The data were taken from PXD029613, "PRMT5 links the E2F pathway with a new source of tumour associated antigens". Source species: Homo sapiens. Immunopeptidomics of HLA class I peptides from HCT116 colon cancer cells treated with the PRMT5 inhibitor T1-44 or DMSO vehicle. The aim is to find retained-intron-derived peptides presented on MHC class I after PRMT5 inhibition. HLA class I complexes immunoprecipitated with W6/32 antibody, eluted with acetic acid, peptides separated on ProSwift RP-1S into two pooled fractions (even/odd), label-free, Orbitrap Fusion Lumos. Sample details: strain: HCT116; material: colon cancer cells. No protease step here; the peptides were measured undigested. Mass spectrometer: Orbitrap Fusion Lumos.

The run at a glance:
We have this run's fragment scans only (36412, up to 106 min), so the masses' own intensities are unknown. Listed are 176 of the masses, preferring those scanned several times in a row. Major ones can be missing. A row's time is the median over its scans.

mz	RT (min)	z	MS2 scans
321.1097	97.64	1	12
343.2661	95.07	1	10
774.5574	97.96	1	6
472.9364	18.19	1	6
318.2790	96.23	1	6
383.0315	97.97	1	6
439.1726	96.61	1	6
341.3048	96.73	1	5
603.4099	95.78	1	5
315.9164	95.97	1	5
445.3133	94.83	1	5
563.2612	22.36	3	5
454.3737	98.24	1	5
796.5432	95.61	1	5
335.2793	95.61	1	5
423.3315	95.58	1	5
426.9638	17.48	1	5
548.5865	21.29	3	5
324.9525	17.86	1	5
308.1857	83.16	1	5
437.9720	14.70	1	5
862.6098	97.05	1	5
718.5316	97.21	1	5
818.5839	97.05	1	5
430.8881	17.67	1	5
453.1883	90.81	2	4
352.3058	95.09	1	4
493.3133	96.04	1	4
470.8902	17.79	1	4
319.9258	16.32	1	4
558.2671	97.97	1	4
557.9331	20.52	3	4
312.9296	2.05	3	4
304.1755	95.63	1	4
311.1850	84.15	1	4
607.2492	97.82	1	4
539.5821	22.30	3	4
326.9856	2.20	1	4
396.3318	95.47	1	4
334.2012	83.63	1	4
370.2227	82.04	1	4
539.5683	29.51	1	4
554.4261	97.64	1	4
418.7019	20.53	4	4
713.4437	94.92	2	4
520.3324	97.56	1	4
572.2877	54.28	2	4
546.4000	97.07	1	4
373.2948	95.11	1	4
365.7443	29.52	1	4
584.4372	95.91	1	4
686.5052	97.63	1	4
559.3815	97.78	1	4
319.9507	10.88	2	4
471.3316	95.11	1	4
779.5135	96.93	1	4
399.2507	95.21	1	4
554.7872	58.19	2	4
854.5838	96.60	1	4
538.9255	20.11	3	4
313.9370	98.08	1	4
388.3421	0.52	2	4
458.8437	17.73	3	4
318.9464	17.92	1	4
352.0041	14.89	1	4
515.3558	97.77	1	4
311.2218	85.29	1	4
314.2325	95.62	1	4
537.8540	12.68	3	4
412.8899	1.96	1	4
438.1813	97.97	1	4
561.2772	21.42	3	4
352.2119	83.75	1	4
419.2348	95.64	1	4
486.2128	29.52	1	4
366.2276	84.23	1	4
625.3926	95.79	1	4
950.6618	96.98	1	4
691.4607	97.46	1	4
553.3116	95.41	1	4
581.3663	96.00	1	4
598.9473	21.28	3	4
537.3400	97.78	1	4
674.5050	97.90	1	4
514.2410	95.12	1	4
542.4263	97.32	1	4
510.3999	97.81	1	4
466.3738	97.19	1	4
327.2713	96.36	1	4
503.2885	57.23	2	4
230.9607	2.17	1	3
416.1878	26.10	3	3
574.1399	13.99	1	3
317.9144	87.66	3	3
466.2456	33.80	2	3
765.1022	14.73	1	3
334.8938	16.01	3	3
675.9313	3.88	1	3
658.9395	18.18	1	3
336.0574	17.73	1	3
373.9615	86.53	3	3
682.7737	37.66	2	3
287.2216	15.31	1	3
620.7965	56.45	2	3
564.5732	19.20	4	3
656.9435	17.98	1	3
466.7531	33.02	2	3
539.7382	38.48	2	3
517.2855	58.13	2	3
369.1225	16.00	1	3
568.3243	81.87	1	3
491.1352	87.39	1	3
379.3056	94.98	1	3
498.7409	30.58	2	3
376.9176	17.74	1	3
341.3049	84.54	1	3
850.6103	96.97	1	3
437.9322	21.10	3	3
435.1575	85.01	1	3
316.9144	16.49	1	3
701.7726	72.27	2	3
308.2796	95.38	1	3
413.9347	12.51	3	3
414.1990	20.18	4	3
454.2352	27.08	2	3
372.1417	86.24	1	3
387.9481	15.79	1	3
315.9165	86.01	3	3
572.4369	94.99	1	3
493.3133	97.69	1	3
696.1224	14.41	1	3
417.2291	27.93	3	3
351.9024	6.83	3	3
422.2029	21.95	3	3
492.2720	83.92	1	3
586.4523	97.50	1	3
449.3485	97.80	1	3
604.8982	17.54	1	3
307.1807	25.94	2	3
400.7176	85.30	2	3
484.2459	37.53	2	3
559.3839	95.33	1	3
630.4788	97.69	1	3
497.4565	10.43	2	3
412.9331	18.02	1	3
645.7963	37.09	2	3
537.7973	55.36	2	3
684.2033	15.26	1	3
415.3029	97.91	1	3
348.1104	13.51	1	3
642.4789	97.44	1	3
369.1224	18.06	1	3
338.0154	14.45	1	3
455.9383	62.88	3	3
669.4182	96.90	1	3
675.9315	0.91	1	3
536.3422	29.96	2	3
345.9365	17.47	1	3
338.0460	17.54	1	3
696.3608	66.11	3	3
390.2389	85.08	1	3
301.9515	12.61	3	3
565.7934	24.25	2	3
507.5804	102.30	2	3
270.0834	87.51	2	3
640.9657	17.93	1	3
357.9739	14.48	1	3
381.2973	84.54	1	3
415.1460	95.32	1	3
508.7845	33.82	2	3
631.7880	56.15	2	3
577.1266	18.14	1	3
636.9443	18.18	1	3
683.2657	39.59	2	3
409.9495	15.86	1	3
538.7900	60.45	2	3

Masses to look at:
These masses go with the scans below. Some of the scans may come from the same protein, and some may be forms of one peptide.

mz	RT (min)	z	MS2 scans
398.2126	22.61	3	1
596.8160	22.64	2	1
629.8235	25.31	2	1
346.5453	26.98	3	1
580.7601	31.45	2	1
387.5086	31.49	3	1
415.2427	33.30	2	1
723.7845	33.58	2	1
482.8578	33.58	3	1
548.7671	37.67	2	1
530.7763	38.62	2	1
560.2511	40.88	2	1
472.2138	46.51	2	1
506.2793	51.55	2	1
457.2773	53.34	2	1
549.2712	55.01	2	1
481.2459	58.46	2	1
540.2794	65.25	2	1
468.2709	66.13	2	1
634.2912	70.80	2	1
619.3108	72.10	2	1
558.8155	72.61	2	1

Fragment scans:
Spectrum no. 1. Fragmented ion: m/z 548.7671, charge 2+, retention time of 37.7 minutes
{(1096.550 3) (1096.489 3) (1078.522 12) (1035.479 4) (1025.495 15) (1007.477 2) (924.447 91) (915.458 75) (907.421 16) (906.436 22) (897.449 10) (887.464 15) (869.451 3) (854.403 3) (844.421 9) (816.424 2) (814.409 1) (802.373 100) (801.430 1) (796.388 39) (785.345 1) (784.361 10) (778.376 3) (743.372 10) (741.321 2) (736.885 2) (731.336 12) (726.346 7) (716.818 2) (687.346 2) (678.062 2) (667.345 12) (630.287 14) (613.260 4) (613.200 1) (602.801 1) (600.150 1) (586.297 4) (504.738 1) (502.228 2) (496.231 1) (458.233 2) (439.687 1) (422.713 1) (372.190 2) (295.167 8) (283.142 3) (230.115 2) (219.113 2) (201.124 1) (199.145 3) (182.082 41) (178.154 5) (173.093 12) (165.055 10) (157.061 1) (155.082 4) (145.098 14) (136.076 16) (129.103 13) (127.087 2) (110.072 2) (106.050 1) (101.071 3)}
Sequence: ATQERTDLY [very high]
Source protein: Structural maintenance of chromosomes protein 3 (SMC3, Q9UQE7)
Peaks accounted for:
{(1096.550 3) [?] (1096.489 3) [?] (1078.522 12) [?] (1035.479 4) [?] (1025.495 15) [y8] (1007.477 2) [y8-H2O] (924.447 91) [y7] (915.458 75) [b8] (907.421 16) [y7-NH3] (906.436 22) [y7-H2O] (897.449 10) [b8-H2O] (887.464 15) [a8] (869.451 3) [?] (854.403 3) [?] (844.421 9) [?] (816.424 2) [?] (814.409 1) [?] (802.373 100) [b7] (801.430 1) [?] (796.388 39) [y6] (785.345 1) [b7-NH3] (784.361 10) [b7-H2O] (778.376 3) [y6-H2O] (743.372 10) [?] (741.321 2) [?] (736.885 2) [?] (731.336 12) [?] (726.346 7) [?] (716.818 2) [?] (687.346 2) [b6] (678.062 2) [?] (667.345 12) [y5] (630.287 14) [?] (613.260 4) [?] (613.200 1) [?] (602.801 1) [?] (600.150 1) [?] (586.297 4) [b5] (504.738 1) [y8-NH3 2+] (502.228 2) [int. ERTD] (496.231 1) [?] (458.233 2) [b8 2+] (439.687 1) [?] (422.713 1) [?] (372.190 2) [?] (295.167 8) [y2] (283.142 3) [b3-H2O] (230.115 2) [int. TQ] (219.113 2) [?] (201.124 1) [?] (199.145 3) [?] (182.082 41) [y1] (178.154 5) [?] (173.093 12) [b2] (165.055 10) [?] (157.061 1) [?] (155.082 4) [b2-H2O] (145.098 14) [a2] (136.076 16) [immonium Y] (129.103 13) [?] (127.087 2) [?] (110.072 2) [?] (106.050 1) [?] (101.071 3) [immonium Q]}

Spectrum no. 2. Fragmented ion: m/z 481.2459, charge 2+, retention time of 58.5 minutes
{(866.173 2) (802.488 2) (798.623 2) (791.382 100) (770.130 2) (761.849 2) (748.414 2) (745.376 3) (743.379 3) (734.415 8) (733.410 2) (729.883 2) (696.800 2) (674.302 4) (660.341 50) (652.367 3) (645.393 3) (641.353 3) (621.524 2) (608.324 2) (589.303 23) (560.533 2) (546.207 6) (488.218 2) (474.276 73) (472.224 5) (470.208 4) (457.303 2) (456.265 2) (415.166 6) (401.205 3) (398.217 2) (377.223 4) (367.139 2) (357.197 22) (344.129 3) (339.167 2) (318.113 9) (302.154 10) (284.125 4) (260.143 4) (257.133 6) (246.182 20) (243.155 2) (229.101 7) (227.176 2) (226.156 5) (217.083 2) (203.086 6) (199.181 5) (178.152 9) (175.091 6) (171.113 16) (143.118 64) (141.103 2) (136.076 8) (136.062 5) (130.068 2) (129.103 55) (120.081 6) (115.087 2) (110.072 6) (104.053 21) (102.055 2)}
Sequence: GLMADPMKV [very high]
Source protein: Nuclear receptor corepressor 2 (NCOR2, Q9Y618)
Peaks accounted for:
{(866.173 2) [?] (802.488 2) [?] (798.623 2) [?] (791.382 100) [y7] (770.130 2) [?] (761.849 2) [?] (748.414 2) [?] (745.376 3) [?] (743.379 3) [?] (734.415 8) [?] (733.410 2) [?] (729.883 2) [?] (696.800 2) [?] (674.302 4) [?] (660.341 50) [y6] (652.367 3) [?] (645.393 3) [?] (641.353 3) [?] (621.524 2) [?] (608.324 2) [?] (589.303 23) [y5] (560.533 2) [?] (546.207 6) [?] (488.218 2) [b5] (474.276 73) [y4] (472.224 5) [int. DPMK] (470.208 4) [b5-H2O] (457.303 2) [?] (456.265 2) [y4-H2O] (415.166 6) [int. MADP] (401.205 3) [?] (398.217 2) [?] (377.223 4) [y3] (367.139 2) [?] (357.197 22) [int. PMK] (344.129 3) [int. DPM] (339.167 2) [?] (318.113 9) [int. MAD] (302.154 10) [b3] (284.125 4) [int. ADP] (260.143 4) [int. MK] (257.133 6) [?] (246.182 20) [y2] (243.155 2) [?] (229.101 7) [int. PM] (227.176 2) [?] (226.156 5) [?] (217.083 2) [?] (203.086 6) [int. MA] (199.181 5) [?] (178.152 9) [?] (175.091 6) [int. MA-CO] (171.113 16) [b2] (143.118 64) [a2] (141.103 2) [?] (136.076 8) [?] (136.062 5) [?] (130.068 2) [?] (129.103 55) [?] (120.081 6) [?] (115.087 2) [?] (110.072 6) [?] (104.053 21) [immonium M] (102.055 2) [?]}

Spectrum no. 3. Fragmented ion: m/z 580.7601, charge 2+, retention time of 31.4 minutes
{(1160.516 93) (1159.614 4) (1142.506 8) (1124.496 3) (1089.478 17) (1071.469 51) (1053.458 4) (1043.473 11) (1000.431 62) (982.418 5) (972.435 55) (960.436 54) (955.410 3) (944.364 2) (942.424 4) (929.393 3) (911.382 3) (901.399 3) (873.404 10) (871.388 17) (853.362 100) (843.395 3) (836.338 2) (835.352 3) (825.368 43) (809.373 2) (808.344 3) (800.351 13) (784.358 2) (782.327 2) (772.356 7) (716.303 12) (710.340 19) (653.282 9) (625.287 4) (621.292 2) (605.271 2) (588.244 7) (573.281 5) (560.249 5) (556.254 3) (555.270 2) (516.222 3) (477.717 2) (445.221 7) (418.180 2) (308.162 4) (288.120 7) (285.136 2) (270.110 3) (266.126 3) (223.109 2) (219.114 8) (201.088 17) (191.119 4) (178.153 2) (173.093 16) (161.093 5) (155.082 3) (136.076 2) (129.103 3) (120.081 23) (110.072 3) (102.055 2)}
Sequence: AESYHQHFAA [very high]
Source protein: Tumor necrosis factor alpha-induced protein 2 (TNFAIP2, Q03169)
Peaks accounted for:
{(1160.516 93) [precursor] (1159.614 4) [?] (1142.506 8) [?] (1124.496 3) [?] (1089.478 17) [y9] (1071.469 51) [b9] (1053.458 4) [b9-H2O] (1043.473 11) [a9] (1000.431 62) [b8] (982.418 5) [b8-H2O] (972.435 55) [a8] (960.436 54) [y8] (955.410 3) [?] (944.364 2) [?] (942.424 4) [y8-H2O] (929.393 3) [?] (911.382 3) [?] (901.399 3) [?] (873.404 10) [y7] (871.388 17) [?] (853.362 100) [b7] (843.395 3) [?] (836.338 2) [b7-NH3] (835.352 3) [b7-H2O] (825.368 43) [a7] (809.373 2) [?] (808.344 3) [?] (800.351 13) [?] (784.358 2) [?] (782.327 2) [?] (772.356 7) [?] (716.303 12) [b6] (710.340 19) [y6] (653.282 9) [?] (625.287 4) [?] (621.292 2) [?] (605.271 2) [?] (588.244 7) [b5] (573.281 5) [y5] (560.249 5) [a5] (556.254 3) [y5-NH3] (555.270 2) [?] (516.222 3) [int. SYHQ] (477.717 2) [?] (445.221 7) [y4] (418.180 2) [b7-H2O 2+] (308.162 4) [y3] (288.120 7) [b3] (285.136 2) [int. HF] (270.110 3) [b3-H2O] (266.126 3) [int. HQ] (223.109 2) [?] (219.114 8) [int. FA] (201.088 17) [b2] (191.119 4) [int. FA-CO] (178.153 2) [?] (173.093 16) [a2] (161.093 5) [y2] (155.082 3) [?] (136.076 2) [immonium Y] (129.103 3) [?] (120.081 23) [immonium F] (110.072 3) [immonium H] (102.055 2) [immonium E]}

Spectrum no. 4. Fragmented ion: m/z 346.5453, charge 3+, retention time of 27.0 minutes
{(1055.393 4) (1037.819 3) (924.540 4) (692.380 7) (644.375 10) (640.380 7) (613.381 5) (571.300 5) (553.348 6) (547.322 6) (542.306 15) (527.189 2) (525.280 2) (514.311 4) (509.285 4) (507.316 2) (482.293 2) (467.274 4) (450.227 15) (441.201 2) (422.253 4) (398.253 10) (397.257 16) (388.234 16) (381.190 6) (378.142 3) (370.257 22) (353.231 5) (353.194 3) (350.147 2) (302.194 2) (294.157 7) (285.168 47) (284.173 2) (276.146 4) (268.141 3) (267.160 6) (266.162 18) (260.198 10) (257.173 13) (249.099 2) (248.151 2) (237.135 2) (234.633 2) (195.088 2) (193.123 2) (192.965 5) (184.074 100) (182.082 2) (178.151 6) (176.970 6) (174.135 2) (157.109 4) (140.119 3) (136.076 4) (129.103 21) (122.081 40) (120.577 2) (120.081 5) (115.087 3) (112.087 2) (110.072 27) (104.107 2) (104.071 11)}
Sequence: RQISGVHKL [very high]
Source protein: Integrin beta-4 (ITGB4, P16144)
Peaks accounted for:
{(1055.393 4) [?] (1037.819 3) [?] (924.540 4) [?] (692.380 7) [?] (644.375 10) [?] (640.380 7) [y6] (613.381 5) [?] (571.300 5) [?] (553.348 6) [y5] (547.322 6) [?] (542.306 15) [b5] (527.189 2) [?] (525.280 2) [b5-NH3] (514.311 4) [a5] (509.285 4) [?] (507.316 2) [?] (482.293 2) [?] (467.274 4) [b4-H2O] (450.227 15) [?] (441.201 2) [?] (422.253 4) [int. GVHK] (398.253 10) [b3] (397.257 16) [y3] (388.234 16) [?] (381.190 6) [int. SGVH] (378.142 3) [?] (370.257 22) [a3] (353.231 5) [?] (353.194 3) [?] (350.147 2) [?] (302.194 2) [?] (294.157 7) [int. GVH] (285.168 47) [b2] (284.173 2) [?] (276.146 4) [?] (268.141 3) [b2-NH3] (267.160 6) [b2-H2O] (266.162 18) [?] (260.198 10) [y2] (257.173 13) [a2] (249.099 2) [?] (248.151 2) [?] (237.135 2) [?] (234.633 2) [b4-NH3 2+] (195.088 2) [?] (193.123 2) [?] (192.965 5) [?] (184.074 100) [?] (182.082 2) [?] (178.151 6) [?] (176.970 6) [?] (174.135 2) [?] (157.109 4) [?] (140.119 3) [?] (136.076 4) [?] (129.103 21) [?] (122.081 40) [?] (120.577 2) [?] (120.081 5) [?] (115.087 3) [?] (112.087 2) [immonium R-NH3] (110.072 27) [immonium H] (104.107 2) [?] (104.071 11) [?]}

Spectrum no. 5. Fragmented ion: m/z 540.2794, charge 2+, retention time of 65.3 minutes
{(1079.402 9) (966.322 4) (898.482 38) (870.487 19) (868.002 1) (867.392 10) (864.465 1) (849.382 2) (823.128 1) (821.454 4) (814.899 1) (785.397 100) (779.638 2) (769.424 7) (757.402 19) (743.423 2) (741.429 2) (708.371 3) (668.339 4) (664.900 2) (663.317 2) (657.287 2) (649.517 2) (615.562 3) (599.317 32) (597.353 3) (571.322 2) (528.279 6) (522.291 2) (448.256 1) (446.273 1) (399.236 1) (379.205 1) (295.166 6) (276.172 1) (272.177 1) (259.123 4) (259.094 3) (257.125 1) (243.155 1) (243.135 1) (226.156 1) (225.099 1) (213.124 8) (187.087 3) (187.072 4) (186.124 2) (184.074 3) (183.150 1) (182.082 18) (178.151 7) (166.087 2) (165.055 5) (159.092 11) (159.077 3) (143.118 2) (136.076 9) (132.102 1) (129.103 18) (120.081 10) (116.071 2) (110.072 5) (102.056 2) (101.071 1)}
Sequence: REIEAWIY [very high]
Source protein: MAP kinase-activating death domain protein (MADD, Q8WXG6)
Peaks accounted for:
{(1079.402 9) [?] (966.322 4) [?] (898.482 38) [b7] (870.487 19) [a7] (868.002 1) [?] (867.392 10) [?] (864.465 1) [?] (849.382 2) [?] (823.128 1) [?] (821.454 4) [?] (814.899 1) [?] (785.397 100) [b6] (779.638 2) [?] (769.424 7) [?] (757.402 19) [a6] (743.423 2) [?] (741.429 2) [?] (708.371 3) [?] (668.339 4) [?] (664.900 2) [?] (663.317 2) [y5-H2O] (657.287 2) [?] (649.517 2) [?] (615.562 3) [?] (599.317 32) [b5] (597.353 3) [?] (571.322 2) [a5] (528.279 6) [b4] (522.291 2) [?] (448.256 1) [?] (446.273 1) [?] (399.236 1) [b3] (379.205 1) [?] (295.166 6) [y2] (276.172 1) [?] (272.177 1) [?] (259.123 4) [?] (259.094 3) [?] (257.125 1) [?] (243.155 1) [?] (243.135 1) [int. EI] (226.156 1) [?] (225.099 1) [?] (213.124 8) [?] (187.087 3) [?] (187.072 4) [?] (186.124 2) [?] (184.074 3) [?] (183.150 1) [?] (182.082 18) [y1] (178.151 7) [?] (166.087 2) [?] (165.055 5) [?] (159.092 11) [immonium W] (159.077 3) [?] (143.118 2) [?] (136.076 9) [immonium Y] (132.102 1) [?] (129.103 18) [?] (120.081 10) [?] (116.071 2) [?] (110.072 5) [?] (102.056 2) [immonium E] (101.071 1) [?]}

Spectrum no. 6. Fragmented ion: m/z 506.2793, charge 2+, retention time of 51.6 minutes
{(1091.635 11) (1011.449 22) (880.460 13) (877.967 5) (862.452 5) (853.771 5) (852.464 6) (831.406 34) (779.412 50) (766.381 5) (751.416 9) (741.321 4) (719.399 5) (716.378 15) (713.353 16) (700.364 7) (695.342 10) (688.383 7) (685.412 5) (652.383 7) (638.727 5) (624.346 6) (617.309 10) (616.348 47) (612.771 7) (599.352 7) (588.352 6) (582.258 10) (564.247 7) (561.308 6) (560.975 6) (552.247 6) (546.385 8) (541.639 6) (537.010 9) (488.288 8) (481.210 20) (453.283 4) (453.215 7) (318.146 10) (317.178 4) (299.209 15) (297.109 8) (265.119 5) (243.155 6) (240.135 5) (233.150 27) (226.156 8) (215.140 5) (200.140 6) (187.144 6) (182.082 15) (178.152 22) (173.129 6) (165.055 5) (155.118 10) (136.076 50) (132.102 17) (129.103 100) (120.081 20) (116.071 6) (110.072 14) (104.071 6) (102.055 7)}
Sequence: KVAPGYYTL [very high]
Source protein: Integrin beta-4 (ITGB4, P16144)
Peaks accounted for:
{(1091.635 11) [?] (1011.449 22) [?] (880.460 13) [b8] (877.967 5) [?] (862.452 5) [b8-H2O] (853.771 5) [?] (852.464 6) [a8] (831.406 34) [?] (779.412 50) [b7] (766.381 5) [y7-H2O] (751.416 9) [a7] (741.321 4) [?] (719.399 5) [?] (716.378 15) [?] (713.353 16) [y6] (700.364 7) [?] (695.342 10) [y6-H2O] (688.383 7) [?] (685.412 5) [?] (652.383 7) [?] (638.727 5) [?] (624.346 6) [?] (617.309 10) [?] (616.348 47) [b6] (612.771 7) [?] (599.352 7) [?] (588.352 6) [a6] (582.258 10) [int. PGYYT] (564.247 7) [?] (561.308 6) [?] (560.975 6) [?] (552.247 6) [?] (546.385 8) [?] (541.639 6) [?] (537.010 9) [?] (488.288 8) [?] (481.210 20) [int. PGYY] (453.283 4) [b5] (453.215 7) [?] (318.146 10) [int. PGY] (317.178 4) [?] (299.209 15) [b3] (297.109 8) [?] (265.119 5) [?] (243.155 6) [?] (240.135 5) [?] (233.150 27) [y2] (226.156 8) [?] (215.140 5) [y2-H2O] (200.140 6) [?] (187.144 6) [?] (182.082 15) [?] (178.152 22) [?] (173.129 6) [?] (165.055 5) [?] (155.118 10) [?] (136.076 50) [immonium Y] (132.102 17) [y1] (129.103 100) [?] (120.081 20) [?] (116.071 6) [?] (110.072 14) [?] (104.071 6) [?] (102.055 7) [?]}

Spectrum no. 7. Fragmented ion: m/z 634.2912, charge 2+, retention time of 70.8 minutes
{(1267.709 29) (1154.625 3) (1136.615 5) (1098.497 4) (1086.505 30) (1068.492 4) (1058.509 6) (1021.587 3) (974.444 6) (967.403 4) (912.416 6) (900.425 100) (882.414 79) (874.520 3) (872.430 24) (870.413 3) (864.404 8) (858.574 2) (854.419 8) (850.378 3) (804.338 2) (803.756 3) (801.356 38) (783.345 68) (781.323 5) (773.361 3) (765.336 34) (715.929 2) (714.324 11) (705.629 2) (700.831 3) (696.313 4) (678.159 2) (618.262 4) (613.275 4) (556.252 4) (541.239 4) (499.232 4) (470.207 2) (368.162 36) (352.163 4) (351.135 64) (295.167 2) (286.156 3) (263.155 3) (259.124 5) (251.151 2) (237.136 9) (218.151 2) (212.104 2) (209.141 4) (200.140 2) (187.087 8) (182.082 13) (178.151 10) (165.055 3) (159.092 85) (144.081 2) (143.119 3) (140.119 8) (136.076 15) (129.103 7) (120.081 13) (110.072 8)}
Sequence: HVDFGGTSVWY [very high]
Source protein: Lysine-specific demethylase 2A (KDM2A, Q9Y2K7)
Peaks accounted for:
{(1267.709 29) [?] (1154.625 3) [?] (1136.615 5) [?] (1098.497 4) [?] (1086.505 30) [b10] (1068.492 4) [b10-H2O] (1058.509 6) [a10] (1021.587 3) [?] (974.444 6) [?] (967.403 4) [?] (912.416 6) [?] (900.425 100) [b9] (882.414 79) [b9-H2O] (874.520 3) [?] (872.430 24) [a9] (870.413 3) [?] (864.404 8) [?] (858.574 2) [?] (854.419 8) [?] (850.378 3) [?] (804.338 2) [?] (803.756 3) [?] (801.356 38) [b8] (783.345 68) [b8-H2O] (781.323 5) [?] (773.361 3) [a8] (765.336 34) [?] (715.929 2) [?] (714.324 11) [b7] (705.629 2) [?] (700.831 3) [?] (696.313 4) [b7-H2O] (678.159 2) [?] (618.262 4) [?] (613.275 4) [b6] (556.252 4) [b5] (541.239 4) [?] (499.232 4) [b4] (470.207 2) [?] (368.162 36) [y2] (352.163 4) [b3] (351.135 64) [?] (295.167 2) [?] (286.156 3) [int. VW] (263.155 3) [?] (259.124 5) [?] (251.151 2) [?] (237.136 9) [b2] (218.151 2) [?] (212.104 2) [?] (209.141 4) [a2] (200.140 2) [?] (187.087 8) [?] (182.082 13) [y1] (178.151 10) [?] (165.055 3) [?] (159.092 85) [immonium W] (144.081 2) [?] (143.119 3) [?] (140.119 8) [?] (136.076 15) [immonium Y] (129.103 7) [?] (120.081 13) [immonium F] (110.072 8) [immonium H]}

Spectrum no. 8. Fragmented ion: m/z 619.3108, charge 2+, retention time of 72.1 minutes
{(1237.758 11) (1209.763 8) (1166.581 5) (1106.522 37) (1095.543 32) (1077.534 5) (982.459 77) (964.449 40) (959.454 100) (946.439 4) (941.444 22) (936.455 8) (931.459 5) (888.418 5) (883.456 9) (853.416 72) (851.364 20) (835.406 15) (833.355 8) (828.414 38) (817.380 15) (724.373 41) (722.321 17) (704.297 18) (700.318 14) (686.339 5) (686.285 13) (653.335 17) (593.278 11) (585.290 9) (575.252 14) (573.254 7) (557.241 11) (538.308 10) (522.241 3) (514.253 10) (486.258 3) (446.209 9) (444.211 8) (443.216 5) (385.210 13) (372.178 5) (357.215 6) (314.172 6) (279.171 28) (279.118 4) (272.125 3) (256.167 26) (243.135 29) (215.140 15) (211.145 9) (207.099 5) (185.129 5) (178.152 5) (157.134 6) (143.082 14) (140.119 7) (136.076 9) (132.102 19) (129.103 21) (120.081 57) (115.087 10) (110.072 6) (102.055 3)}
Sequence: AALEEADKMFL [very high]
Source protein: EP300-interacting inhibitor of differentiation 1 (EID1, Q9Y6B2)
Peaks accounted for:
{(1237.758 11) [?] (1209.763 8) [?] (1166.581 5) [y10] (1106.522 37) [b10] (1095.543 32) [y9] (1077.534 5) [y9-H2O] (982.459 77) [y8] (964.449 40) [y8-H2O] (959.454 100) [b9] (946.439 4) [?] (941.444 22) [b9-H2O] (936.455 8) [?] (931.459 5) [a9] (888.418 5) [?] (883.456 9) [?] (853.416 72) [y7] (851.364 20) [?] (835.406 15) [y7-H2O] (833.355 8) [?] (828.414 38) [b8] (817.380 15) [?] (724.373 41) [y6] (722.321 17) [?] (704.297 18) [?] (700.318 14) [b7] (686.339 5) [?] (686.285 13) [?] (653.335 17) [y5] (593.278 11) [?] (585.290 9) [b6] (575.252 14) [?] (573.254 7) [?] (557.241 11) [?] (538.308 10) [y4] (522.241 3) [int. DKMF] (514.253 10) [b5] (486.258 3) [a5] (446.209 9) [int. ADKM] (444.211 8) [int. EADK] (443.216 5) [int. ALEE] (385.210 13) [b4] (372.178 5) [int. LEE] (357.215 6) [a4] (314.172 6) [int. ALE] (279.171 28) [y2] (279.118 4) [int. MF] (272.125 3) [?] (256.167 26) [b3] (243.135 29) [int. LE] (215.140 15) [int. LE-CO] (211.145 9) [?] (207.099 5) [?] (185.129 5) [int. AL] (178.152 5) [?] (157.134 6) [int. AL-CO] (143.082 14) [b2] (140.119 7) [?] (136.076 9) [?] (132.102 19) [y1] (129.103 21) [?] (120.081 57) [immonium F] (115.087 10) [a2] (110.072 6) [?] (102.055 3) [immonium E]}

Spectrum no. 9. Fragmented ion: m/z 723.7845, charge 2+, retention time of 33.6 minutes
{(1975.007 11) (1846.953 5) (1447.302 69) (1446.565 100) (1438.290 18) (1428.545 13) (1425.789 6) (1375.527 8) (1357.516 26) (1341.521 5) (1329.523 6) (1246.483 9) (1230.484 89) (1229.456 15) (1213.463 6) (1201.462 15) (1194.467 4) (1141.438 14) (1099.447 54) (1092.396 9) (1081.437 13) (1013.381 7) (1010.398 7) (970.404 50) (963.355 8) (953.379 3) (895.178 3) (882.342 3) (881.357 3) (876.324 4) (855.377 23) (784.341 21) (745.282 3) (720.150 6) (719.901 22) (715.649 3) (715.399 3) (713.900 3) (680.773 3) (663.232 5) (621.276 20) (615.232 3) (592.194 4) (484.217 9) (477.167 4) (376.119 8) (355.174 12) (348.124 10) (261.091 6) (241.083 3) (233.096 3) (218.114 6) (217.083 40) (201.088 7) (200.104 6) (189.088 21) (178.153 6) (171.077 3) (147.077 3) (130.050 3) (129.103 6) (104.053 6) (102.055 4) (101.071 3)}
Sequence: SEMEDAYHEHQA [very high]
Source protein: Splicing factor, proline- and glutamine-rich (SFPQ, P23246)
Peaks accounted for:
{(1975.007 11) [?] (1846.953 5) [?] (1447.302 69) [?] (1446.565 100) [precursor] (1438.290 18) [?] (1428.545 13) [?] (1425.789 6) [?] (1375.527 8) [?] (1357.516 26) [b11] (1341.521 5) [y11-H2O] (1329.523 6) [a11] (1246.483 9) [?] (1230.484 89) [y10] (1229.456 15) [b10] (1213.463 6) [y10-NH3] (1201.462 15) [a10] (1194.467 4) [?] (1141.438 14) [?] (1099.447 54) [y9] (1092.396 9) [b9] (1081.437 13) [y9-H2O] (1013.381 7) [?] (1010.398 7) [?] (970.404 50) [y8] (963.355 8) [b8] (953.379 3) [y8-NH3] (895.178 3) [?] (882.342 3) [?] (881.357 3) [?] (876.324 4) [?] (855.377 23) [y7] (784.341 21) [y6] (745.282 3) [?] (720.150 6) [?] (719.901 22) [?] (715.649 3) [?] (715.399 3) [?] (713.900 3) [?] (680.773 3) [?] (663.232 5) [b6] (621.276 20) [y5] (615.232 3) [b10 2+] (592.194 4) [b5] (484.217 9) [y4] (477.167 4) [b4] (376.119 8) [int. MED] (355.174 12) [y3] (348.124 10) [b3] (261.091 6) [int. EM] (241.083 3) [?] (233.096 3) [int. EM-CO] (218.114 6) [y2] (217.083 40) [b2] (201.088 7) [y2-NH3] (200.104 6) [y2-H2O] (189.088 21) [a2] (178.153 6) [?] (171.077 3) [?] (147.077 3) [?] (130.050 3) [?] (129.103 6) [?] (104.053 6) [immonium M] (102.055 4) [immonium E] (101.071 3) [immonium Q]}

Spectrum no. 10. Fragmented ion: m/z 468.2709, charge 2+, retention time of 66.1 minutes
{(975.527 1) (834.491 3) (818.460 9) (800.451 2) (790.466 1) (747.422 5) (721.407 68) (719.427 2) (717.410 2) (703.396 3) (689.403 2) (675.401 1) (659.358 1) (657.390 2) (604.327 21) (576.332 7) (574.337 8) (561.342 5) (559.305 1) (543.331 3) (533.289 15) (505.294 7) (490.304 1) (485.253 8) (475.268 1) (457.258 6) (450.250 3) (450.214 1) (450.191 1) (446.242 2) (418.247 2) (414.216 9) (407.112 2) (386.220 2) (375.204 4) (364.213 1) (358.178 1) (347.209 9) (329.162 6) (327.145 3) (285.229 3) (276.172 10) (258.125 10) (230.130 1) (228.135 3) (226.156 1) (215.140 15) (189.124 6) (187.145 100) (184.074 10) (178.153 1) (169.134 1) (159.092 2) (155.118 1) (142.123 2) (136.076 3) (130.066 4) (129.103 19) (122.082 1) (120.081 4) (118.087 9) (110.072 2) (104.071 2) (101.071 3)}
Sequence: TIFKAWAV [very high]
Source protein: Interferon regulatory factor 6 (IRF6, O14896)
Peaks accounted for:
{(975.527 1) [?] (834.491 3) [y7] (818.460 9) [b7] (800.451 2) [b7-H2O] (790.466 1) [a7] (747.422 5) [b6] (721.407 68) [y6] (719.427 2) [a6] (717.410 2) [?] (703.396 3) [?] (689.403 2) [?] (675.401 1) [?] (659.358 1) [?] (657.390 2) [?] (604.327 21) [?] (576.332 7) [?] (574.337 8) [y5] (561.342 5) [b5] (559.305 1) [?] (543.331 3) [b5-H2O] (533.289 15) [int. FKAW] (505.294 7) [?] (490.304 1) [b4] (485.253 8) [?] (475.268 1) [?] (457.258 6) [int. KAWA] (450.250 3) [?] (450.214 1) [?] (450.191 1) [?] (446.242 2) [y4] (418.247 2) [?] (414.216 9) [?] (407.112 2) [?] (386.220 2) [int. KAW] (375.204 4) [y3] (364.213 1) [?] (358.178 1) [?] (347.209 9) [int. FKA] (329.162 6) [int. AWA] (327.145 3) [?] (285.229 3) [?] (276.172 10) [int. FK] (258.125 10) [int. AW] (230.130 1) [int. AW-CO] (228.135 3) [?] (226.156 1) [?] (215.140 15) [b2] (189.124 6) [y2] (187.145 100) [a2] (184.074 10) [?] (178.153 1) [?] (169.134 1) [?] (159.092 2) [immonium W] (155.118 1) [?] (142.123 2) [?] (136.076 3) [?] (130.066 4) [?] (129.103 19) [?] (122.082 1) [?] (120.081 4) [immonium F] (118.087 9) [y1] (110.072 2) [?] (104.071 2) [?] (101.071 3) [?]}

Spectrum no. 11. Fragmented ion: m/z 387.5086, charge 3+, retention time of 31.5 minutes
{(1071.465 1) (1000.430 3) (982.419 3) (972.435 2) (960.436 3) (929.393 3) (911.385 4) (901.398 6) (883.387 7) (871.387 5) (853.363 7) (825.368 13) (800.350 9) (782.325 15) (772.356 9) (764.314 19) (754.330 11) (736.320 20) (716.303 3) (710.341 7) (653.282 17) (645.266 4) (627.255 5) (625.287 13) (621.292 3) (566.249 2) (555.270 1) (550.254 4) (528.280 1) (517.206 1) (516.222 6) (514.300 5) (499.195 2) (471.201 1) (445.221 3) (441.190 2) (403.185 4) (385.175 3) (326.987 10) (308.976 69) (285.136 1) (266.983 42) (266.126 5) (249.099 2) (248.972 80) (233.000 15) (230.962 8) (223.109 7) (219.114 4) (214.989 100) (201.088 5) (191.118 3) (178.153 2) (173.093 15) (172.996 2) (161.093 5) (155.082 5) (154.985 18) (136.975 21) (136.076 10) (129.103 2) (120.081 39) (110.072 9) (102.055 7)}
Same neutral mass as scan 3, in a different charge state and at about the same time. Recurring here: that scan's b6, b7, b8, b9, y2, y4, y6 and y8.
Sequence: AESYHQHFAA [very high]
Source protein: Tumor necrosis factor alpha-induced protein 2 (TNFAIP2, Q03169)
Peaks accounted for:
{(1071.465 1) [b9] (1000.430 3) [b8] (982.419 3) [b8-H2O] (972.435 2) [a8] (960.436 3) [y8] (929.393 3) [?] (911.385 4) [?] (901.398 6) [?] (883.387 7) [?] (871.387 5) [?] (853.363 7) [b7] (825.368 13) [a7] (800.350 9) [?] (782.325 15) [?] (772.356 9) [?] (764.314 19) [?] (754.330 11) [?] (736.320 20) [?] (716.303 3) [b6] (710.341 7) [y6] (653.282 17) [?] (645.266 4) [?] (627.255 5) [?] (625.287 13) [?] (621.292 3) [?] (566.249 2) [?] (555.270 1) [?] (550.254 4) [?] (528.280 1) [?] (517.206 1) [?] (516.222 6) [?] (514.300 5) [?] (499.195 2) [?] (471.201 1) [?] (445.221 3) [y4] (441.190 2) [?] (403.185 4) [?] (385.175 3) [?] (326.987 10) [?] (308.976 69) [?] (285.136 1) [?] (266.983 42) [?] (266.126 5) [?] (249.099 2) [?] (248.972 80) [?] (233.000 15) [?] (230.962 8) [?] (223.109 7) [?] (219.114 4) [?] (214.989 100) [?] (201.088 5) [b2] (191.118 3) [?] (178.153 2) [?] (173.093 15) [a2] (172.996 2) [?] (161.093 5) [y2] (155.082 5) [?] (154.985 18) [?] (136.975 21) [?] (136.076 10) [immonium Y] (129.103 2) [?] (120.081 39) [immonium F] (110.072 9) [immonium H] (102.055 7) [immonium E]}

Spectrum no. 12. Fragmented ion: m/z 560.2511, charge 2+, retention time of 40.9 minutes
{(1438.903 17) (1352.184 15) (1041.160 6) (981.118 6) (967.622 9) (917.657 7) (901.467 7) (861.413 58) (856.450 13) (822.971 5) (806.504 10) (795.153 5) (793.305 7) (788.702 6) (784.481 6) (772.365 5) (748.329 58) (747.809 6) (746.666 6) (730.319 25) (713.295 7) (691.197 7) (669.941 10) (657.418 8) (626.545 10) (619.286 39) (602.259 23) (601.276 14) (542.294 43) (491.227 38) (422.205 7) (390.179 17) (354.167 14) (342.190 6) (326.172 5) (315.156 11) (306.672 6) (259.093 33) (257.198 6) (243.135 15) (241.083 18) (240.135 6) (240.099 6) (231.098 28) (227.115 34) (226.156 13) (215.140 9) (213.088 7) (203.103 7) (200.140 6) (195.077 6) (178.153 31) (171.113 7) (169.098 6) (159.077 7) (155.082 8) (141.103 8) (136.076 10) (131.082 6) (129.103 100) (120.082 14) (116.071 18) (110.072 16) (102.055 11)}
Sequence: EELEQTYHA [very high]
Source protein: Lamin-B1 (LMNB1, P20700)
Peaks accounted for:
{(1438.903 17) [?] (1352.184 15) [?] (1041.160 6) [?] (981.118 6) [?] (967.622 9) [?] (917.657 7) [?] (901.467 7) [?] (861.413 58) [y7] (856.450 13) [?] (822.971 5) [?] (806.504 10) [?] (795.153 5) [?] (793.305 7) [?] (788.702 6) [?] (784.481 6) [?] (772.365 5) [?] (748.329 58) [y6] (747.809 6) [?] (746.666 6) [?] (730.319 25) [?] (713.295 7) [b6-NH3] (691.197 7) [?] (669.941 10) [?] (657.418 8) [?] (626.545 10) [?] (619.286 39) [y5] (602.259 23) [y5-NH3] (601.276 14) [y5-H2O] (542.294 43) [?] (491.227 38) [y4] (422.205 7) [y7-H2O 2+] (390.179 17) [y3] (354.167 14) [b3-H2O] (342.190 6) [?] (326.172 5) [?] (315.156 11) [?] (306.672 6) [?] (259.093 33) [b2] (257.198 6) [?] (243.135 15) [int. EL] (241.083 18) [b2-H2O] (240.135 6) [?] (240.099 6) [?] (231.098 28) [a2] (227.115 34) [y2] (226.156 13) [?] (215.140 9) [int. EL-CO] (213.088 7) [?] (203.103 7) [?] (200.140 6) [?] (195.077 6) [?] (178.153 31) [?] (171.113 7) [?] (169.098 6) [?] (159.077 7) [?] (155.082 8) [?] (141.103 8) [?] (136.076 10) [immonium Y] (131.082 6) [?] (129.103 100) [?] (120.082 14) [?] (116.071 18) [?] (110.072 16) [immonium H] (102.055 11) [a1]}

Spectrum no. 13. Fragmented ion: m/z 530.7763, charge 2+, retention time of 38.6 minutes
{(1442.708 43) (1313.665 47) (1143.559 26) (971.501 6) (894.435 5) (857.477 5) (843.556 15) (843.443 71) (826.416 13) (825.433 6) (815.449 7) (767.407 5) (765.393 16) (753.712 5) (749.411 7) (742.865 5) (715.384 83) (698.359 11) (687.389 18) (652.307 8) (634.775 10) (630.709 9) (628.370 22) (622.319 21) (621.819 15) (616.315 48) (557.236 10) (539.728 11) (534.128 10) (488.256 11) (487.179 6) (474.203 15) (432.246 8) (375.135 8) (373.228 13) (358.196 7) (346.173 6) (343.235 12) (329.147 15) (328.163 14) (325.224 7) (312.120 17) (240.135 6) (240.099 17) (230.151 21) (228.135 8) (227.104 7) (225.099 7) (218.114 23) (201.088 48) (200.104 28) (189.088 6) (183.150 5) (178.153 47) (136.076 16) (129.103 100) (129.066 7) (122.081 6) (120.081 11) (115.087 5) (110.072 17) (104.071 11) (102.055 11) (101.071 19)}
Sequence: KIMDQVQQA [very high]
Source protein: Adenomatous polyposis coli protein (APC, P25054)
Peaks accounted for:
{(1442.708 43) [?] (1313.665 47) [?] (1143.559 26) [?] (971.501 6) [b8] (894.435 5) [?] (857.477 5) [?] (843.556 15) [?] (843.443 71) [b7] (826.416 13) [b7-NH3] (825.433 6) [b7-H2O] (815.449 7) [a7] (767.407 5) [?] (765.393 16) [?] (753.712 5) [?] (749.411 7) [?] (742.865 5) [?] (715.384 83) [b6] (698.359 11) [b6-NH3] (687.389 18) [a6] (652.307 8) [?] (634.775 10) [?] (630.709 9) [?] (628.370 22) [?] (622.319 21) [?] (621.819 15) [?] (616.315 48) [b5] (557.236 10) [?] (539.728 11) [?] (534.128 10) [?] (488.256 11) [b4] (487.179 6) [?] (474.203 15) [int. MDQV] (432.246 8) [?] (375.135 8) [int. MDQ] (373.228 13) [b3] (358.196 7) [b6 2+] (346.173 6) [y3] (343.235 12) [?] (329.147 15) [y3-NH3] (328.163 14) [y3-H2O] (325.224 7) [?] (312.120 17) [?] (240.135 6) [?] (240.099 17) [?] (230.151 21) [?] (228.135 8) [?] (227.104 7) [?] (225.099 7) [?] (218.114 23) [y2] (201.088 48) [y2-NH3] (200.104 28) [y2-H2O] (189.088 6) [?] (183.150 5) [?] (178.153 47) [?] (136.076 16) [?] (129.103 100) [?] (129.066 7) [?] (122.081 6) [?] (120.081 11) [?] (115.087 5) [?] (110.072 17) [?] (104.071 11) [?] (102.055 11) [?] (101.071 19) [immonium Q]}

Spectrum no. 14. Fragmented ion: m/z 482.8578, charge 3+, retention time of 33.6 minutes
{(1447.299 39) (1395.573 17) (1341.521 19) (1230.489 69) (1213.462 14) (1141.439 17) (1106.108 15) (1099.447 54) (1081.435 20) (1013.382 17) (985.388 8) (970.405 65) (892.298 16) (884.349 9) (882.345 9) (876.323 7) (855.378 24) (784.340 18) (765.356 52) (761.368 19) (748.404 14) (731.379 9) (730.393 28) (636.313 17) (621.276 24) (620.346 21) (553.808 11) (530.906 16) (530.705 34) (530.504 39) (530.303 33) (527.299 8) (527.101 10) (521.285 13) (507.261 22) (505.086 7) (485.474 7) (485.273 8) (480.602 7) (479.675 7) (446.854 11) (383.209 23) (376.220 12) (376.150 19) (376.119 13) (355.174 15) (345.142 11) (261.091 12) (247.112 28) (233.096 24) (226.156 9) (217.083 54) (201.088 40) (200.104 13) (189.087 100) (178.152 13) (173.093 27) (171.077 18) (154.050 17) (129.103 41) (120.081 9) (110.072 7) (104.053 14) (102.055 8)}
Same neutral mass as scan 9, at another charge and at about the same time. The peaks in common include that scan's b2, y3, y5, y6, y7, y8, y9 and y10.
Sequence: SEMEDAYHEHQA [very high]
Source protein: Splicing factor, proline- and glutamine-rich (SFPQ, P23246)
Peaks accounted for:
{(1447.299 39) [?] (1395.573 17) [?] (1341.521 19) [y11-H2O] (1230.489 69) [y10] (1213.462 14) [y10-NH3] (1141.439 17) [?] (1106.108 15) [?] (1099.447 54) [y9] (1081.435 20) [y9-H2O] (1013.382 17) [?] (985.388 8) [?] (970.405 65) [y8] (892.298 16) [?] (884.349 9) [?] (882.345 9) [?] (876.323 7) [?] (855.378 24) [y7] (784.340 18) [y6] (765.356 52) [?] (761.368 19) [?] (748.404 14) [?] (731.379 9) [?] (730.393 28) [?] (636.313 17) [?] (621.276 24) [y5] (620.346 21) [?] (553.808 11) [?] (530.906 16) [?] (530.705 34) [?] (530.504 39) [?] (530.303 33) [?] (527.299 8) [?] (527.101 10) [?] (521.285 13) [?] (507.261 22) [?] (505.086 7) [?] (485.474 7) [?] (485.273 8) [?] (480.602 7) [?] (479.675 7) [?] (446.854 11) [?] (383.209 23) [?] (376.220 12) [?] (376.150 19) [?] (376.119 13) [int. MED] (355.174 15) [y3] (345.142 11) [?] (261.091 12) [?] (247.112 28) [?] (233.096 24) [?] (226.156 9) [?] (217.083 54) [b2] (201.088 40) [y2-NH3] (200.104 13) [y2-H2O] (189.087 100) [a2] (178.152 13) [?] (173.093 27) [?] (171.077 18) [?] (154.050 17) [?] (129.103 41) [?] (120.081 9) [?] (110.072 7) [immonium H] (104.053 14) [immonium M] (102.055 8) [immonium E]}
Probably mixed in: SEQIMKTGA [z=2] - b3 345.142, y4 376.220, y5 507.261, y6 620.346, y7 748.404

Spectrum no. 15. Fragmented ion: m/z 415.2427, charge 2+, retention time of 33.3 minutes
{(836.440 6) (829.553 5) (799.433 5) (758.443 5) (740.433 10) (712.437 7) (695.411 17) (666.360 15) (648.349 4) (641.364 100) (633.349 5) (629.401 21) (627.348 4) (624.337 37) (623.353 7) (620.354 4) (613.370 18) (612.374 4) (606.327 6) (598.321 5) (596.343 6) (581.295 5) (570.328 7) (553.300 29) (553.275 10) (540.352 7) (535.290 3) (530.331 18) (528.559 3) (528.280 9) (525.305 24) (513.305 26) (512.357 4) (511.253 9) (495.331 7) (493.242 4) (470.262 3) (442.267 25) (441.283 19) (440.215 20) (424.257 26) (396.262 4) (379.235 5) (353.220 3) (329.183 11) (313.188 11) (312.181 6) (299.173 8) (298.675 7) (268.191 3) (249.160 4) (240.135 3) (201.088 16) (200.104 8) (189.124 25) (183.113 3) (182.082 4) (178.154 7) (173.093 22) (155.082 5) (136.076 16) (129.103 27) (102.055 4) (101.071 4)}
Sequence: AEKIAQVA [very high]
Source protein: Erlin-1 (ERLIN1, O75477)
Peaks accounted for:
{(836.440 6) [?] (829.553 5) [?] (799.433 5) [?] (758.443 5) [y7] (740.433 10) [b7] (712.437 7) [a7] (695.411 17) [?] (666.360 15) [?] (648.349 4) [?] (641.364 100) [b6] (633.349 5) [?] (629.401 21) [y6] (627.348 4) [?] (624.337 37) [b6-NH3] (623.353 7) [b6-H2O] (620.354 4) [?] (613.370 18) [a6] (612.374 4) [y6-NH3] (606.327 6) [?] (598.321 5) [?] (596.343 6) [?] (581.295 5) [?] (570.328 7) [?] (553.300 29) [?] (553.275 10) [?] (540.352 7) [?] (535.290 3) [?] (530.331 18) [?] (528.559 3) [?] (528.280 9) [?] (525.305 24) [?] (513.305 26) [b5] (512.357 4) [?] (511.253 9) [?] (495.331 7) [?] (493.242 4) [?] (470.262 3) [?] (442.267 25) [b4] (441.283 19) [int. KIAQ] (440.215 20) [?] (424.257 26) [b4-H2O] (396.262 4) [?] (379.235 5) [?] (353.220 3) [?] (329.183 11) [b3] (313.188 11) [int. IAQ] (312.181 6) [b6-H2O 2+] (299.173 8) [y3-H2O] (298.675 7) [?] (268.191 3) [?] (249.160 4) [?] (240.135 3) [?] (201.088 16) [b2] (200.104 8) [int. AQ] (189.124 25) [y2] (183.113 3) [?] (182.082 4) [?] (178.154 7) [?] (173.093 22) [a2] (155.082 5) [?] (136.076 16) [?] (129.103 27) [?] (102.055 4) [immonium E] (101.071 4) [immonium Q]}

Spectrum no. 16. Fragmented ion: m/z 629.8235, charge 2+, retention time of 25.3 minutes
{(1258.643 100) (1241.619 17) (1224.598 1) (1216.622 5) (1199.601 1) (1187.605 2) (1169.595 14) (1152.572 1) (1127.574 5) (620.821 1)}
Sequence: REQERQWRA [low]
Source protein: Unconventional myosin-XIX (MYO19, Q96H55), if the peptide is right
Peaks accounted for:
{(1258.643 100) [precursor] (1241.619 17) [?] (1224.598 1) [?] (1216.622 5) [?] (1199.601 1) [?] (1187.605 2) [?] (1169.595 14) [b8] (1152.572 1) [b8-NH3] (1127.574 5) [?] (620.821 1) [precursor-H2O 2+]}

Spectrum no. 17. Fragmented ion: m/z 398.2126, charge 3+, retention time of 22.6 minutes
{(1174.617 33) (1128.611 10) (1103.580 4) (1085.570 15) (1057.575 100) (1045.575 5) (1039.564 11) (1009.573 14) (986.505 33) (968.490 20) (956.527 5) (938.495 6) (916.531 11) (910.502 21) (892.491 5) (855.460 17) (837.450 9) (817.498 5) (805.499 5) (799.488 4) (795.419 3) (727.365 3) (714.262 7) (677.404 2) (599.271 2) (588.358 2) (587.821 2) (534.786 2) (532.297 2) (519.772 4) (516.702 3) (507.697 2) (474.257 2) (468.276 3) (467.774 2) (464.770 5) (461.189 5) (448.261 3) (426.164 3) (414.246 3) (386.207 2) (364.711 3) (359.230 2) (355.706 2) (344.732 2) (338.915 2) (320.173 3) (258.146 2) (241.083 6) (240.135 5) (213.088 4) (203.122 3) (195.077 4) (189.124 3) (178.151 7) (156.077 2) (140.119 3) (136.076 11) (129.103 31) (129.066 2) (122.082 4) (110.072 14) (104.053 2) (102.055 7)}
Sequence: EEEKTKKMVA [very high]
Source protein: Nucleolar and coiled-body phosphoprotein 1 (NOLC1, Q14978)
Peaks accounted for:
{(1174.617 33) [?] (1128.611 10) [?] (1103.580 4) [b9] (1085.570 15) [b9-H2O] (1057.575 100) [?] (1045.575 5) [y9-H2O] (1039.564 11) [?] (1009.573 14) [?] (986.505 33) [b8-H2O] (968.490 20) [?] (956.527 5) [?] (938.495 6) [?] (916.531 11) [y8-H2O] (910.502 21) [?] (892.491 5) [?] (855.460 17) [b7-H2O] (837.450 9) [?] (817.498 5) [?] (805.499 5) [y7] (799.488 4) [?] (795.419 3) [?] (727.365 3) [b6-H2O] (714.262 7) [?] (677.404 2) [y6] (599.271 2) [b5-H2O] (588.358 2) [?] (587.821 2) [?] (534.786 2) [?] (532.297 2) [y9 2+] (519.772 4) [?] (516.702 3) [?] (507.697 2) [?] (474.257 2) [?] (468.276 3) [?] (467.774 2) [y8 2+] (464.770 5) [?] (461.189 5) [?] (448.261 3) [y4] (426.164 3) [?] (414.246 3) [?] (386.207 2) [?] (364.711 3) [?] (359.230 2) [?] (355.706 2) [?] (344.732 2) [?] (338.915 2) [?] (320.173 3) [?] (258.146 2) [?] (241.083 6) [b2-H2O] (240.135 5) [?] (213.088 4) [?] (203.122 3) [?] (195.077 4) [?] (189.124 3) [y2] (178.151 7) [?] (156.077 2) [?] (140.119 3) [?] (136.076 11) [?] (129.103 31) [?] (129.066 2) [?] (122.082 4) [?] (110.072 14) [?] (104.053 2) [immonium M] (102.055 7) [a1]}

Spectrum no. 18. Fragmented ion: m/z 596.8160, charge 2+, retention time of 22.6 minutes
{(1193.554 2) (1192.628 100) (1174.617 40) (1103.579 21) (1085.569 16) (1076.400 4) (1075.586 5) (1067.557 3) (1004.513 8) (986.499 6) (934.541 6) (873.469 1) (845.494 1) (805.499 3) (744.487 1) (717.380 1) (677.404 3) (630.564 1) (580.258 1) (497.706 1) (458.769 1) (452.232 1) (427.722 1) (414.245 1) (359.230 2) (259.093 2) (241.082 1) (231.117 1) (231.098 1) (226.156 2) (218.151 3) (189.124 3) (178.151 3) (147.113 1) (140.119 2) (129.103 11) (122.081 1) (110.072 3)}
Same neutral mass as scan 17, in a different charge state and at about the same time. Shared peaks include scan 17's b9, y2, y6 and y7.
Sequence: EEEKTKKMVA [very high]
Source protein: Nucleolar and coiled-body phosphoprotein 1 (NOLC1, Q14978)
Peaks accounted for:
{(1193.554 2) [?] (1192.628 100) [precursor] (1174.617 40) [?] (1103.579 21) [b9] (1085.569 16) [b9-H2O] (1076.400 4) [?] (1075.586 5) [a9] (1067.557 3) [?] (1004.513 8) [b8] (986.499 6) [b8-H2O] (934.541 6) [y8] (873.469 1) [b7] (845.494 1) [?] (805.499 3) [y7] (744.487 1) [?] (717.380 1) [?] (677.404 3) [y6] (630.564 1) [?] (580.258 1) [?] (497.706 1) [?] (458.769 1) [y8-H2O 2+] (452.232 1) [?] (427.722 1) [?] (414.245 1) [?] (359.230 2) [?] (259.093 2) [b2] (241.082 1) [b2-H2O] (231.117 1) [?] (231.098 1) [a2] (226.156 2) [?] (218.151 3) [?] (189.124 3) [y2] (178.151 3) [?] (147.113 1) [?] (140.119 2) [?] (129.103 11) [?] (122.081 1) [?] (110.072 3) [?]}

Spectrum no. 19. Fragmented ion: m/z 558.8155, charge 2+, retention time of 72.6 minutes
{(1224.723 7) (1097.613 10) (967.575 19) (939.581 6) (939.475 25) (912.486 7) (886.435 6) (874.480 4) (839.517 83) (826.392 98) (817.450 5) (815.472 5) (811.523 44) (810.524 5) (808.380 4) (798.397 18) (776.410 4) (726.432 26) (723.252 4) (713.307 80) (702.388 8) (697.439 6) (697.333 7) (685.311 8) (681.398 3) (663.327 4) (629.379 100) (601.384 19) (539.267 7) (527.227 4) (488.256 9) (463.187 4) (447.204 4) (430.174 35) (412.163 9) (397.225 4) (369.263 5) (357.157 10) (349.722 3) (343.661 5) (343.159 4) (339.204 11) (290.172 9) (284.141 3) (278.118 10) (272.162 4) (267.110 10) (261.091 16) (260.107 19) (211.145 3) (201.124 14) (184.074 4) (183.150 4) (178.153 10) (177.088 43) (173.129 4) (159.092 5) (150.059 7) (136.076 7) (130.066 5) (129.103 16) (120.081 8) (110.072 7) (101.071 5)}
Sequence: VRLPYPLQM [high]
Source protein: Endoplasmic reticulum membrane protein complex subunit 7 (EMC7, Q9NPA0)
Peaks accounted for:
{(1224.723 7) [?] (1097.613 10) [?] (967.575 19) [b8] (939.581 6) [a8] (939.475 25) [?] (912.486 7) [?] (886.435 6) [?] (874.480 4) [?] (839.517 83) [b7] (826.392 98) [?] (817.450 5) [?] (815.472 5) [?] (811.523 44) [a7] (810.524 5) [?] (808.380 4) [?] (798.397 18) [?] (776.410 4) [?] (726.432 26) [b6] (723.252 4) [?] (713.307 80) [?] (702.388 8) [?] (697.439 6) [?] (697.333 7) [?] (685.311 8) [?] (681.398 3) [?] (663.327 4) [?] (629.379 100) [b5] (601.384 19) [a5] (539.267 7) [?] (527.227 4) [?] (488.256 9) [y4] (463.187 4) [?] (447.204 4) [?] (430.174 35) [?] (412.163 9) [?] (397.225 4) [?] (369.263 5) [b3] (357.157 10) [?] (349.722 3) [?] (343.661 5) [?] (343.159 4) [?] (339.204 11) [int. PLQ] (290.172 9) [?] (284.141 3) [?] (278.118 10) [y2] (272.162 4) [?] (267.110 10) [?] (261.091 16) [y2-NH3] (260.107 19) [y2-H2O] (211.145 3) [?] (201.124 14) [?] (184.074 4) [?] (183.150 4) [?] (178.153 10) [?] (177.088 43) [?] (173.129 4) [?] (159.092 5) [?] (150.059 7) [y1] (136.076 7) [immonium Y] (130.066 5) [?] (129.103 16) [?] (120.081 8) [?] (110.072 7) [?] (101.071 5) [immonium Q]}

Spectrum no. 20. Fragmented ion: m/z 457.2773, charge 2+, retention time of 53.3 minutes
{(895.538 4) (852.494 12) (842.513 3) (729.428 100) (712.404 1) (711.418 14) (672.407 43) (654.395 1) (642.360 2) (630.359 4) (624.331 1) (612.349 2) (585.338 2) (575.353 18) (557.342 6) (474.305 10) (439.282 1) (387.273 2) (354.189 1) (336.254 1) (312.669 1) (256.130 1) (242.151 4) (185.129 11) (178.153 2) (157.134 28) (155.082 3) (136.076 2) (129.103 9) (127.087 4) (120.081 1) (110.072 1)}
Sequence: ALGPTSLRV [very high]
Source protein: Integrin beta-4 (ITGB4, P16144)
Peaks accounted for:
{(895.538 4) [?] (852.494 12) [?] (842.513 3) [y8] (729.428 100) [y7] (712.404 1) [y7-NH3] (711.418 14) [y7-H2O] (672.407 43) [y6] (654.395 1) [y6-H2O] (642.360 2) [?] (630.359 4) [?] (624.331 1) [?] (612.349 2) [?] (585.338 2) [?] (575.353 18) [y5] (557.342 6) [y5-H2O] (474.305 10) [y4] (439.282 1) [?] (387.273 2) [y3] (354.189 1) [?] (336.254 1) [?] (312.669 1) [?] (256.130 1) [int. GPT] (242.151 4) [b3] (185.129 11) [b2] (178.153 2) [?] (157.134 28) [a2] (155.082 3) [int. GP] (136.076 2) [?] (129.103 9) [?] (127.087 4) [int. GP-CO] (120.081 1) [?] (110.072 1) [?]}

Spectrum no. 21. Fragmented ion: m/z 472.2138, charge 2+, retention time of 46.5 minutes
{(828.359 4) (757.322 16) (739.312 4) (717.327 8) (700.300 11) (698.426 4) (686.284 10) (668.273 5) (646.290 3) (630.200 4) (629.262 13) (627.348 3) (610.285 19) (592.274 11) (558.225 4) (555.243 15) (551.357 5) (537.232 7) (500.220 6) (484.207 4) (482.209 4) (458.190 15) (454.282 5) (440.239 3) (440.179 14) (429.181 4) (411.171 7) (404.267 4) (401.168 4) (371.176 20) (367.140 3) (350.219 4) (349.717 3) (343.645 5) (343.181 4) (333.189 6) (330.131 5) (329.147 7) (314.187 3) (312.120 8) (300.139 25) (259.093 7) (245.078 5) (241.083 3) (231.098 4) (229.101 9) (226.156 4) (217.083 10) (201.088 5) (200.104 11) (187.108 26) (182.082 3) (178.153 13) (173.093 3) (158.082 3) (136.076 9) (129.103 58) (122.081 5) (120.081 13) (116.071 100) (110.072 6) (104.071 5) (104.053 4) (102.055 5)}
Sequence: EEAQPMAAP [very high]
Source protein: EP300-interacting inhibitor of differentiation 1 (EID1, Q9Y6B2)
Peaks accounted for:
{(828.359 4) [b8] (757.322 16) [b7] (739.312 4) [b7-H2O] (717.327 8) [?] (700.300 11) [?] (698.426 4) [?] (686.284 10) [b6] (668.273 5) [b6-H2O] (646.290 3) [?] (630.200 4) [?] (629.262 13) [?] (627.348 3) [?] (610.285 19) [?] (592.274 11) [?] (558.225 4) [?] (555.243 15) [b5] (551.357 5) [?] (537.232 7) [b5-H2O] (500.220 6) [?] (484.207 4) [?] (482.209 4) [?] (458.190 15) [b4] (454.282 5) [?] (440.239 3) [?] (440.179 14) [b4-H2O] (429.181 4) [?] (411.171 7) [?] (404.267 4) [?] (401.168 4) [?] (371.176 20) [y4-H2O] (367.140 3) [?] (350.219 4) [?] (349.717 3) [?] (343.645 5) [?] (343.181 4) [?] (333.189 6) [?] (330.131 5) [b3] (329.147 7) [int. EAQ] (314.187 3) [?] (312.120 8) [b3-H2O] (300.139 25) [int. PMA] (259.093 7) [b2] (245.078 5) [?] (241.083 3) [b2-H2O] (231.098 4) [a2] (229.101 9) [int. PM] (226.156 4) [?] (217.083 10) [?] (201.088 5) [int. EA] (200.104 11) [int. AQ] (187.108 26) [y2] (182.082 3) [?] (178.153 13) [?] (173.093 3) [int. EA-CO] (158.082 3) [?] (136.076 9) [?] (129.103 58) [?] (122.081 5) [?] (120.081 13) [?] (116.071 100) [y1] (110.072 6) [?] (104.071 5) [?] (104.053 4) [immonium M] (102.055 5) [a1]}

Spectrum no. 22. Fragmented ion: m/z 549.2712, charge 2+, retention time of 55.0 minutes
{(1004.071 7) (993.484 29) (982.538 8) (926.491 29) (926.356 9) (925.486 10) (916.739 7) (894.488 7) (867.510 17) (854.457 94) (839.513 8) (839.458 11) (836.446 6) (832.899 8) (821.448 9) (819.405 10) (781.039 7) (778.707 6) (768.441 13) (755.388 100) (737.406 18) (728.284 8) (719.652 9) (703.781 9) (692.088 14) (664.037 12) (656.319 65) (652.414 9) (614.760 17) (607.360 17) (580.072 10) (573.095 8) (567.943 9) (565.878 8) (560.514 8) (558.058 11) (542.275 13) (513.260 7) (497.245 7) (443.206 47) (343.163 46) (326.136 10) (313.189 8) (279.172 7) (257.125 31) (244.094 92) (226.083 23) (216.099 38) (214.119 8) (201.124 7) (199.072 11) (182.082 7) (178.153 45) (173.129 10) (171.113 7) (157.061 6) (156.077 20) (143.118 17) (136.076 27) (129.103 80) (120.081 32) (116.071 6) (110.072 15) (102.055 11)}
Sequence: NEVVNVWTH [very high]
Source protein: Membrane progestin receptor beta (PAQR8, Q8TEZ7)
Peaks accounted for:
{(1004.071 7) [?] (993.484 29) [?] (982.538 8) [?] (926.491 29) [?] (926.356 9) [?] (925.486 10) [?] (916.739 7) [?] (894.488 7) [?] (867.510 17) [?] (854.457 94) [y7] (839.513 8) [?] (839.458 11) [?] (836.446 6) [y7-H2O] (832.899 8) [?] (821.448 9) [?] (819.405 10) [?] (781.039 7) [?] (778.707 6) [?] (768.441 13) [?] (755.388 100) [y6] (737.406 18) [?] (728.284 8) [?] (719.652 9) [?] (703.781 9) [?] (692.088 14) [?] (664.037 12) [?] (656.319 65) [y5] (652.414 9) [?] (614.760 17) [?] (607.360 17) [?] (580.072 10) [?] (573.095 8) [?] (567.943 9) [?] (565.878 8) [?] (560.514 8) [?] (558.058 11) [?] (542.275 13) [y4] (513.260 7) [?] (497.245 7) [?] (443.206 47) [y3] (343.163 46) [b3] (326.136 10) [b3-NH3] (313.189 8) [int. VVN] (279.172 7) [?] (257.125 31) [y2] (244.094 92) [b2] (226.083 23) [b2-H2O] (216.099 38) [a2] (214.119 8) [int. VN] (201.124 7) [?] (199.072 11) [?] (182.082 7) [?] (178.153 45) [?] (173.129 10) [?] (171.113 7) [?] (157.061 6) [?] (156.077 20) [y1] (143.118 17) [?] (136.076 27) [?] (129.103 80) [?] (120.081 32) [?] (116.071 6) [?] (110.072 15) [immonium H] (102.055 11) [immonium E]}

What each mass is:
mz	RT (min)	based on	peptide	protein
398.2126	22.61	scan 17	EEEKTKKMVA	NOLC1
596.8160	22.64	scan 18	EEEKTKKMVA	NOLC1
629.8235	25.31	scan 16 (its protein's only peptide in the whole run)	REQERQWRA (uncertain)	MYO19, if the peptide is right (rests on one peptide)
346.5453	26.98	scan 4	RQISGVHKL	ITGB4
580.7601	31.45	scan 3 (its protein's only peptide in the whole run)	AESYHQHFAA	TNFAIP2 (rests on one peptide)
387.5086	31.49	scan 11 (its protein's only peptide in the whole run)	AESYHQHFAA	TNFAIP2 (rests on one peptide)
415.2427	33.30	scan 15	AEKIAQVA	ERLIN1
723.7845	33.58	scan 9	SEMEDAYHEHQA	SFPQ
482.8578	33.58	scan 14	SEMEDAYHEHQA	SFPQ
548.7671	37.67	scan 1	ATQERTDLY	SMC3
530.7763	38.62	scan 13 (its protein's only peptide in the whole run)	KIMDQVQQA	APC (rests on one peptide)
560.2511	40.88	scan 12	EELEQTYHA	LMNB1
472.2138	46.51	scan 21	EEAQPMAAP	EID1
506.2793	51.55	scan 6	KVAPGYYTL	ITGB4
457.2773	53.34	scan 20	ALGPTSLRV	ITGB4
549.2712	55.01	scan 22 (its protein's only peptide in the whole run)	NEVVNVWTH	PAQR8 (rests on one peptide)
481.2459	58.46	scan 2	GLMADPMKV	NCOR2
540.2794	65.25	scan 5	REIEAWIY	MADD
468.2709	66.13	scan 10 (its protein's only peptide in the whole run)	TIFKAWAV	IRF6 (rests on one peptide)
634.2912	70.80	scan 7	HVDFGGTSVWY	KDM2A
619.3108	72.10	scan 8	AALEEADKMFL	EID1
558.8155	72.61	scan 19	VRLPYPLQM	EMC7

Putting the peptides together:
- Scans 4, 6 and 20: 3 peptides of Integrin beta-4 (ITGB4, P16144). These scans cover residues 856-864, 915-923 and 1538-1546 of its 1822 residues.
- Scans 8 and 21: 2 peptides of EP300-interacting inhibitor of differentiation 1 (EID1, Q9Y6B2). These scans cover residues 61-69 and 126-136 of its 187 residues.